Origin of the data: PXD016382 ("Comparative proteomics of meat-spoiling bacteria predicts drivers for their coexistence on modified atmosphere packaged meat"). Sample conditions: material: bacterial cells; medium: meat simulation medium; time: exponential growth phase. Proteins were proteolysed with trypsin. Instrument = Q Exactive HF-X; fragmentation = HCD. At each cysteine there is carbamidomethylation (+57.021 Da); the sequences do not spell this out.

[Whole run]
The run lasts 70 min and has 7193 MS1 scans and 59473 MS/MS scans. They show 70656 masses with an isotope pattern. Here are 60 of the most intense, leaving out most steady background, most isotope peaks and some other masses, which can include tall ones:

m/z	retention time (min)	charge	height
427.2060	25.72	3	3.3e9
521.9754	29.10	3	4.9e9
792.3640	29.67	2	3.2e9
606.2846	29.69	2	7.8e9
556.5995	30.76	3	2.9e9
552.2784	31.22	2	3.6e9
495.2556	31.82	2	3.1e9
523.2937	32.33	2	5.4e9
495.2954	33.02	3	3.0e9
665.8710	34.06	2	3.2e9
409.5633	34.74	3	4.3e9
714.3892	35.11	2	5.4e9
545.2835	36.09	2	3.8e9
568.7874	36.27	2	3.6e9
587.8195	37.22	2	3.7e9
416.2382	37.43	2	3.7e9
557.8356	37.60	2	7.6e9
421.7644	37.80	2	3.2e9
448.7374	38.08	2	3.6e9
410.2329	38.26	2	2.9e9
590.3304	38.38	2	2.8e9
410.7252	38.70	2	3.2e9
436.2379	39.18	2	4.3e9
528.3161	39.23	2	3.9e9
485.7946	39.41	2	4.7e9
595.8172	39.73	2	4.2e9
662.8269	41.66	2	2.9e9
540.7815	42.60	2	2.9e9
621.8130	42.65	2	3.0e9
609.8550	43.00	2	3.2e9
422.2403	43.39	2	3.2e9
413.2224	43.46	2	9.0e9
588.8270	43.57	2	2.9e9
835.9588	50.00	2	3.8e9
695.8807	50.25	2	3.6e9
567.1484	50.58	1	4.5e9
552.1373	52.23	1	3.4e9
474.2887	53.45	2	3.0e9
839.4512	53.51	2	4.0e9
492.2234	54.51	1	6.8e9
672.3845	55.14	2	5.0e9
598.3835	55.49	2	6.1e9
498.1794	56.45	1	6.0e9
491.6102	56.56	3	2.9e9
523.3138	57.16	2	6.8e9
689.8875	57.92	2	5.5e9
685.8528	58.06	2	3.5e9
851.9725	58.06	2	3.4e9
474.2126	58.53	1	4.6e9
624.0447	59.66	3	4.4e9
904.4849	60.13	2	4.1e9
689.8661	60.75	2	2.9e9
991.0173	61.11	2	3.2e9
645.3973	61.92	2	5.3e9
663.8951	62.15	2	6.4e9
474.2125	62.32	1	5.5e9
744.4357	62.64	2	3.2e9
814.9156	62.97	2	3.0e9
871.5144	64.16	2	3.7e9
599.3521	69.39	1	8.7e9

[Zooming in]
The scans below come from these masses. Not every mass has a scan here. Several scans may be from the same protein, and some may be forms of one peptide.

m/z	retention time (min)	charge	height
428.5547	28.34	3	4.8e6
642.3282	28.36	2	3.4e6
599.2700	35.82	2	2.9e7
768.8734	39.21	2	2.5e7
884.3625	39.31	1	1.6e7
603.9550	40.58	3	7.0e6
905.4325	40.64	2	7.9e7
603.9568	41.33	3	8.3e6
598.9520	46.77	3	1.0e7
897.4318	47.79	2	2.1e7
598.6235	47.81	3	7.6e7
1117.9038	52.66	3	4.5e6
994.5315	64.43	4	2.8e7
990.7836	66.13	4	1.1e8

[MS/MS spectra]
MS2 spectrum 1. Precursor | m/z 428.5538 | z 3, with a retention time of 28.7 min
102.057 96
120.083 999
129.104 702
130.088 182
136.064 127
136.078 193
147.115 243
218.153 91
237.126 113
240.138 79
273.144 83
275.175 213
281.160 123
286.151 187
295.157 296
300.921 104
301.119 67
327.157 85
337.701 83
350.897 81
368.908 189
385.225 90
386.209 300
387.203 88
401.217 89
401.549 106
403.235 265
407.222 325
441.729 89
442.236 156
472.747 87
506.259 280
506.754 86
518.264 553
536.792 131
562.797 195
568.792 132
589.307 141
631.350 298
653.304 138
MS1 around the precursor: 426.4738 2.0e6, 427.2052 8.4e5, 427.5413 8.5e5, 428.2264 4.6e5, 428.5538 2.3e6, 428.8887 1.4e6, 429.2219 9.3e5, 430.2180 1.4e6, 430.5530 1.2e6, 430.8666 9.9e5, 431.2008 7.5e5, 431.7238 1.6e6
First choice: FKETM[+15.9949]IDQGAK
Probability: 0.99
From: Transketolase (tkt, A0AAW8R8E8)
Labelled peaks:
mz,ion
102.06,immonium E
120.08,immonium F
129.10,y1-H2O
130.09,y1-NH3
147.12,y1
218.15,y2
275.18,y3
301.12,int. DQG
327.16,b5++
385.23,y4-H2O
386.21,y4-NH3
387.20,b3-H2O
403.24,y4
407.22,precursor-CH4SO+++
518.26,y5
536.79,y10-CH4SO++
568.79,y10++
589.31,b5-CH4SO
631.35,y6
653.30,b5

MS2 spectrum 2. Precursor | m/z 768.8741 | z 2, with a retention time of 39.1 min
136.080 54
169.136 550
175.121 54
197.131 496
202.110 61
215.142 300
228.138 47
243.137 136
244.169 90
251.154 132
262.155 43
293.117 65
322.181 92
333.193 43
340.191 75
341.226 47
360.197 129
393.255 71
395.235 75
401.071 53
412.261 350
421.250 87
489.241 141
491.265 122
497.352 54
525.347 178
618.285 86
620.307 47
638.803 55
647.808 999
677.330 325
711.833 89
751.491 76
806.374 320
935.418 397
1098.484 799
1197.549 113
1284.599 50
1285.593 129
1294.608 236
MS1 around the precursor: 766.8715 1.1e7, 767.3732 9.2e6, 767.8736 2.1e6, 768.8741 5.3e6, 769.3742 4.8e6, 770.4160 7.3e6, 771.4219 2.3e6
First choice: ELPVYEEGESAASR
Probability: 0.99
From: Transketolase (tkt, A0AAW8R8E8)
Labelled peaks:
mz,ion
136.08,immonium Y
169.14,int. PV-CO
175.12,y1
197.13,int. PV
215.14,a2
243.14,b2
262.16,y2
293.12,int. YE
322.18,b3-H2O
333.19,y3
340.19,b3
360.20,int. PVY
421.25,b4-H2O
489.24,int. PVYE
491.27,y5
618.29,int. PVYEE
620.31,y6
638.80,y12-H2O++
647.81,y12++
677.33,y7
806.37,y8
935.42,y9
1098.48,y10
1197.55,y11
1294.61,y12

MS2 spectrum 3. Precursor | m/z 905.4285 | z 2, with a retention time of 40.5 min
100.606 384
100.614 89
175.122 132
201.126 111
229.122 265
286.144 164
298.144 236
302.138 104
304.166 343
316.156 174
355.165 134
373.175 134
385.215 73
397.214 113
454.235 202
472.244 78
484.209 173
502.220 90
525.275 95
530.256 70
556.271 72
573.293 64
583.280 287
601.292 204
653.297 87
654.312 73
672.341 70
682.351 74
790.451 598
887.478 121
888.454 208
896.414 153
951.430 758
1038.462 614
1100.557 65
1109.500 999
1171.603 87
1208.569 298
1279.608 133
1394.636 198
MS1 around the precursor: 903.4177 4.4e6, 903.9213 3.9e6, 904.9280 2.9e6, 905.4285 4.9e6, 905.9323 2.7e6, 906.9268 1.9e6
First choice: VESVDAVASPSNSFDER as its M+1 isotope
Probability: 0.90
From: Tyrosine--tRNA ligase (tyrS, A0A2R8A3N8)
Labelled peaks:
mz,ion
175.12,y1
201.13,a2
229.12,b2
286.14,int. VDA
298.14,b3-H2O
302.14,int. SVD
304.17,y2
316.16,b3
373.18,int. SVDA
385.22,int. VDAV
397.21,b4-H2O
530.26,b5
573.29,a6
583.28,b6-H2O
601.29,b6
653.30,y5
682.35,b7-H2O
896.41,precursor-NH3++
951.43,y8
1038.46,y9
1109.50,y10
1208.57,y11
1279.61,y12
1394.64,y13

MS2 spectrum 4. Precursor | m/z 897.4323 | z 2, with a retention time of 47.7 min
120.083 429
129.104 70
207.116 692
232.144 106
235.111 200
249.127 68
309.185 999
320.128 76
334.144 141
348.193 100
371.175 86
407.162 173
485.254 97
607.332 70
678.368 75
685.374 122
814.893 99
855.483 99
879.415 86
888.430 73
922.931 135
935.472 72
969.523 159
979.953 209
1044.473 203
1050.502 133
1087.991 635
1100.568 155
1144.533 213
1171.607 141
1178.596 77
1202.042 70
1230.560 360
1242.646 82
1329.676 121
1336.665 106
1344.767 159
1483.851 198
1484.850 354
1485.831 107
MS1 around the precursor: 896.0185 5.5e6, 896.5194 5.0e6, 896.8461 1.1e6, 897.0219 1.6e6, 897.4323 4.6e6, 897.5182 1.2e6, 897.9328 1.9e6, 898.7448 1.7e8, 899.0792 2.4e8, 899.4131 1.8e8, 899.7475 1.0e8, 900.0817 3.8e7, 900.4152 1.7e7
First choice: EFGMSAAMNGISLHGGSK
Probability: 0.99
From: Transketolase (tkt, A0AAW8R8E8)
Labelled peaks:
mz,ion
120.08,immonium F
129.10,y1-H2O
249.13,a2
334.14,b3
348.19,y4
485.25,y5
685.37,y7
855.48,y9
888.43,precursor-H2O++
969.52,y10
1100.57,y11
1171.61,y12
1242.65,y13
1329.68,y14

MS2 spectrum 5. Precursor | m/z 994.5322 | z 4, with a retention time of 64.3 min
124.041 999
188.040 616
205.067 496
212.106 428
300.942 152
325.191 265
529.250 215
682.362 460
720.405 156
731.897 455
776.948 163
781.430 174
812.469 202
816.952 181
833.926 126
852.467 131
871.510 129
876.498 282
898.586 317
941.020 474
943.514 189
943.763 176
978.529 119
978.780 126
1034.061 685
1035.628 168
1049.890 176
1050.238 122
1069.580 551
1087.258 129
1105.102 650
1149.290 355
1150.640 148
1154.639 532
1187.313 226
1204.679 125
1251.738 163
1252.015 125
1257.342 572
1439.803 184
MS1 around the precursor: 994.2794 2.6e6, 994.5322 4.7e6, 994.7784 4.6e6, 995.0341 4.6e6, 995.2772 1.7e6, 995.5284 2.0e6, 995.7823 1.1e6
First choice: GM[+15.9949]PNLSVIRPADGNEVVAAWEQAITSTDHPTVLVLTR as its M+1 isotope
Probability: 0.90
From: Transketolase (tkt, A0AAW8R8E8)
Labelled peaks:
mz,ion
205.07,b2
212.11,int. PN
325.19,int. PNL
529.25,b5
720.41,y13++
776.95,y14++
812.47,y15++
833.93,b16++
876.50,y16++
898.59,y8
941.02,y17++
1034.06,y18++
1069.58,y19++
1087.26,y30+++
1105.10,y20++
1149.29,y32+++
1154.64,y21++
1257.34,y35+++
1439.80,y13

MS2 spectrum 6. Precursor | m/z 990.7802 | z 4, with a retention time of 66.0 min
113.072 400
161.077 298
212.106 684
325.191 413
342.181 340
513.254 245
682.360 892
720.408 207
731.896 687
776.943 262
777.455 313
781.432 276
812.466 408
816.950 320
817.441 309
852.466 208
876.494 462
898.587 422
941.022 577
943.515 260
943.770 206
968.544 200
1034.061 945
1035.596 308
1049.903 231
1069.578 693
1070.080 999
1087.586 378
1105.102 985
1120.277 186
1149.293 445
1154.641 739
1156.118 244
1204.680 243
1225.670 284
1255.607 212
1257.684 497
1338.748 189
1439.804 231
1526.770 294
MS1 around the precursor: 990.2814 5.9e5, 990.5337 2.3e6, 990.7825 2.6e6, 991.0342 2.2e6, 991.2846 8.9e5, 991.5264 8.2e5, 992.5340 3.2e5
First choice: GMPNLSVIRPADGN[+0.9840]EVVAAWEQAITSTDHPTVLVLTR as its M+1 isotope
Probability: 0.50
Other contenders: GMPNLSVIRPADGNEVVAAWEQAITSTDHPTVLVLTR as its M+2 isotope (confidence 0.40)
From: Transketolase (tkt, A0AAW8R8E8)
Labelled peaks (best match):
mz,ion
161.08,a2
212.11,int. PN
325.19,int. PNL
513.25,b5
720.41,y13++
776.94,y14++
812.47,y15++
876.49,y16++
898.59,y8
941.02,y17++
943.52,y35++++
943.77,y35++++ isotope
968.54,b9
1034.06,y18++
1049.90,y29+++
1069.58,y19++
1070.08,y19++ isotope
1087.59,y30+++
1105.10,y20++
1154.64,y21++
1257.68,y35+++
1338.75,y12
1439.80,y13

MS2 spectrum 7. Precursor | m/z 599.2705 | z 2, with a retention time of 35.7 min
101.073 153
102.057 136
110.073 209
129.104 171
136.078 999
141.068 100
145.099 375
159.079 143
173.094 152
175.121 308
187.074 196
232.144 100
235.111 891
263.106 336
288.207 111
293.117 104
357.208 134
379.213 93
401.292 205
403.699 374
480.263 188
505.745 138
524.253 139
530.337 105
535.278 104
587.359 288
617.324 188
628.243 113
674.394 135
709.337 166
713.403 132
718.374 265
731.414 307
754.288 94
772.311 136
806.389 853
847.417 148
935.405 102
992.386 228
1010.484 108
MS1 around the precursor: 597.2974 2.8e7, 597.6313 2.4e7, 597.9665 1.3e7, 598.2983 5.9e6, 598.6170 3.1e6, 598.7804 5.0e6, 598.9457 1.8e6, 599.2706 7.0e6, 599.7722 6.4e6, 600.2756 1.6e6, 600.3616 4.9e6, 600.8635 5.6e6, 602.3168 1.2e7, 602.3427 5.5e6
First choice: DFEPGQYEGR
Probability: 0.99
From: Transketolase (tkt, A0AAW8R8E8)
Labelled peaks:
mz,ion
101.07,immonium Q
102.06,immonium E
136.08,immonium Y
159.08,int. EG-CO
175.12,y1
187.07,int. EG
232.14,y2
235.11,a2
263.11,b2
293.12,int. YE
403.70,y7++
524.25,y4
709.34,y6
806.39,y7

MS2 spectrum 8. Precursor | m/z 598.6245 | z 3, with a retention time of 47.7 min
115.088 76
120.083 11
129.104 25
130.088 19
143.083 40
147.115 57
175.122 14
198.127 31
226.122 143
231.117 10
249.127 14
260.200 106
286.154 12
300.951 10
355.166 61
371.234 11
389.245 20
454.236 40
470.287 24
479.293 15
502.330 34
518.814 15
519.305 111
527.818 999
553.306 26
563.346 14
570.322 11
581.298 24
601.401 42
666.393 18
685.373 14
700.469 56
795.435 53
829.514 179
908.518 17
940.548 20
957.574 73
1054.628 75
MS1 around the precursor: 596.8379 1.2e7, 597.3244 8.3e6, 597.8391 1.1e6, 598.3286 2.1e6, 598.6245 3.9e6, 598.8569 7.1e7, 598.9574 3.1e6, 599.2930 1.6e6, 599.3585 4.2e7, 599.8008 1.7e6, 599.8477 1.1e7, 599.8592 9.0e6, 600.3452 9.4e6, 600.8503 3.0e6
First choice: EFGMSAAMNGISLHGGSK
Probability: 0.60
Other contenders: something unlisted (confidence 0.40)
From: Transketolase (tkt, A0AAW8R8E8), if the peptide is right
Labelled peaks:
mz,ion
120.08,immonium F
130.09,y1-NH3
147.12,y1
249.13,a2
581.30,y6-NH3
685.37,y7

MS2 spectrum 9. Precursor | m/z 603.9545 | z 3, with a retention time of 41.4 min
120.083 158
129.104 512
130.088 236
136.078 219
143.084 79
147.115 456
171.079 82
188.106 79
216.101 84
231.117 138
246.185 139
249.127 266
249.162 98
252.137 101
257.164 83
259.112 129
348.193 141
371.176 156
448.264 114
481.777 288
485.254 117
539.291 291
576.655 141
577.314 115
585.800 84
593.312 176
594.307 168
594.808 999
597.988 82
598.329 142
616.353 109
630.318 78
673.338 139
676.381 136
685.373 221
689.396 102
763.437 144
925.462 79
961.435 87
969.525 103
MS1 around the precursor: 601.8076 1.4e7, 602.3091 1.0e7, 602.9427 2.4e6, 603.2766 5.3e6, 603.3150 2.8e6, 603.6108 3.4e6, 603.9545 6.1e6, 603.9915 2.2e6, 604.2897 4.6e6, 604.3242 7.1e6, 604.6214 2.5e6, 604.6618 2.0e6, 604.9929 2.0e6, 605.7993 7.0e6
Against scan 4, this peptide measures about 15.99 Da heavier. Shared peaks include scan 4's y4, y5, y7 and y10.
First choice: EFGMSAAM[+15.9949]NGISLHGGSK
Probability: 0.90
From: Transketolase (tkt, A0AAW8R8E8)
Labelled peaks:
mz,ion
120.08,immonium F
129.10,y1-H2O
130.09,y1-NH3
147.12,y1
249.13,a2
259.11,b2-H2O
348.19,y4
485.25,y5
594.31,y12++
673.34,y14++
685.37,y7
969.53,y10

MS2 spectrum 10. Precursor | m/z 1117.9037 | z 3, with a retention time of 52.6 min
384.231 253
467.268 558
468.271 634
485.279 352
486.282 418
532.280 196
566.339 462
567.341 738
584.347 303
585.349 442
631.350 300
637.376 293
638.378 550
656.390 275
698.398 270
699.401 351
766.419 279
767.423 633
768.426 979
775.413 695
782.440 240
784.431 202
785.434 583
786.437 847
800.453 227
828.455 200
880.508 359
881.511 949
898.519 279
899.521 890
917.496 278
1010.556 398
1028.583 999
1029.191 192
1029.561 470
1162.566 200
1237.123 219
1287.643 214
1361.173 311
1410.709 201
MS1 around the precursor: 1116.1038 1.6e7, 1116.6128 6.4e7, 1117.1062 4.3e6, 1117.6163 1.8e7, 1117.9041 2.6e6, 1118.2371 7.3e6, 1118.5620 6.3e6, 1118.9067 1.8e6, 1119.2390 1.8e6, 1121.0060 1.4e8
First choice: APVTYVFTHDSIAVGEDGPTHEPVEQLSSLR
Probability: 0.60
Other contenders: something unlisted (confidence 0.40)
From: Transketolase (tkt, A0AAW8R8E8), if the peptide is right
Labelled peaks:
mz,ion
532.28,b5
631.35,b6
766.42,y14-H2O++
775.41,y14++
1010.56,y9-H2O
1028.58,y9
1162.57,b22++
1237.12,y23++
1287.64,y24++
1361.17,y25++
1410.71,y26++

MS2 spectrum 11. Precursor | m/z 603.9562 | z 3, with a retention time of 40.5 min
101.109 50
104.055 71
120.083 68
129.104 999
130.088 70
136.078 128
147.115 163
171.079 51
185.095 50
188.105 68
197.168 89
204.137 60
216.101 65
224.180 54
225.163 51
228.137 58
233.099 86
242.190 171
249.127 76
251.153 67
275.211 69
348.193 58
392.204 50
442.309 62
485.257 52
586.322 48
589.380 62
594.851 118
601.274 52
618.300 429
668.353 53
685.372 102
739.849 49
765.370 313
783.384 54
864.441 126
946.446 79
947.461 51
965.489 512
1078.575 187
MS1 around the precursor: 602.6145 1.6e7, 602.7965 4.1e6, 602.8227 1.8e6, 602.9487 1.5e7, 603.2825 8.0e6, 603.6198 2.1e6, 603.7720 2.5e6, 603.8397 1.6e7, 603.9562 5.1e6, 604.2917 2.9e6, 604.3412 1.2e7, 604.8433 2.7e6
First choice: EFGMSAAM[+15.9949]NGISLHGGSK
Probability: 0.30
Other contenders: EFGM[+15.9949]SAAMNGISLHGGSK (confidence 0.25); something unlisted (confidence 0.45)
From: Transketolase (tkt, A0AAW8R8E8), if the peptide is right
Labelled peaks (best match):
mz,ion
104.06,immonium M
120.08,immonium F
130.09,y1-NH3
147.12,y1
249.13,a2
348.19,y4
485.26,y10++
685.37,y7

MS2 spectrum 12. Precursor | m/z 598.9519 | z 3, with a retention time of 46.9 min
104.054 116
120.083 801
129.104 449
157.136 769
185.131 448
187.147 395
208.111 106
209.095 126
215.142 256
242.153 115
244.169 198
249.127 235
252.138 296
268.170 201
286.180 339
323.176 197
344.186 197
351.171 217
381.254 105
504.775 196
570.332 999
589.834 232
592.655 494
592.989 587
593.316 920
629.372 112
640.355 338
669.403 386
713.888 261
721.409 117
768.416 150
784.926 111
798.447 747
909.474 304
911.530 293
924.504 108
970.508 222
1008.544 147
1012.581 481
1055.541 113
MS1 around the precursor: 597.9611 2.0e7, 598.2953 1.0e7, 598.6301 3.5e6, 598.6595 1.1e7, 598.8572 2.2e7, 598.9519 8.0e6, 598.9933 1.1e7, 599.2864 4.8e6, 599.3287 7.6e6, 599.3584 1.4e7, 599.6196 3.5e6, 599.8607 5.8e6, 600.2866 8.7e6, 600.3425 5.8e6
First choice: EFGMSAAMN[+0.9840]GISLHGGSK
Probability: 0.35
Other contenders: something unlisted (confidence 0.65)
From: Transketolase (tkt, A0AAW8R8E8), if the peptide is right
Labelled peaks:
mz,ion
104.05,immonium M
120.08,immonium F
249.13,a2
798.45,y8
970.51,y10

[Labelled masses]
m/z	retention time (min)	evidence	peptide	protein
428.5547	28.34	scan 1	FKETM[+15.9949]IDQGAK	tkt
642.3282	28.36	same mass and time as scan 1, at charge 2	FKETM[+15.9949]IDQGAK	tkt
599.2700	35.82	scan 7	DFEPGQYEGR	tkt
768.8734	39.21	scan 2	ELPVYEEGESAASR	tkt
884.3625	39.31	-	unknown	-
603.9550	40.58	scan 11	EFGMSAAM[+15.9949]NGISLHGGSK (only a guess)	tkt, if the peptide is right
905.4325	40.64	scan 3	VESVDAVASPSNSFDER as its M+1 isotope	tyrS
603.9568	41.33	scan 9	EFGMSAAM[+15.9949]NGISLHGGSK	tkt
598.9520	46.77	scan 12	EFGMSAAMN[+0.9840]GISLHGGSK (only a guess)	tkt, if the peptide is right
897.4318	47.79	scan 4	EFGMSAAMNGISLHGGSK	tkt
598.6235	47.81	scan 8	EFGMSAAMNGISLHGGSK (uncertain)	tkt, if the peptide is right
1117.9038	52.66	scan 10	APVTYVFTHDSIAVGEDGPTHEPVEQLSSLR (uncertain)	tkt, if the peptide is right
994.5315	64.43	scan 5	GM[+15.9949]PNLSVIRPADGNEVVAAWEQAITSTDHPTVLVLTR as its M+1 isotope	tkt
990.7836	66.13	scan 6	GMPNLSVIRPADGN[+0.9840]EVVAAWEQAITSTDHPTVLVLTR as its M+1 isotope (uncertain)	tkt

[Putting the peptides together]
- Scans 1, 2, 4, 5, 6, 7 and 9: 5 peptides of Transketolase (tkt, A0AAW8R8E8). These scans cover residues 295-305, 343-356, 393-402, 410-427 and 483-519 of its 663 residues. Scans 8, 10, 11 and 12 may belong here too.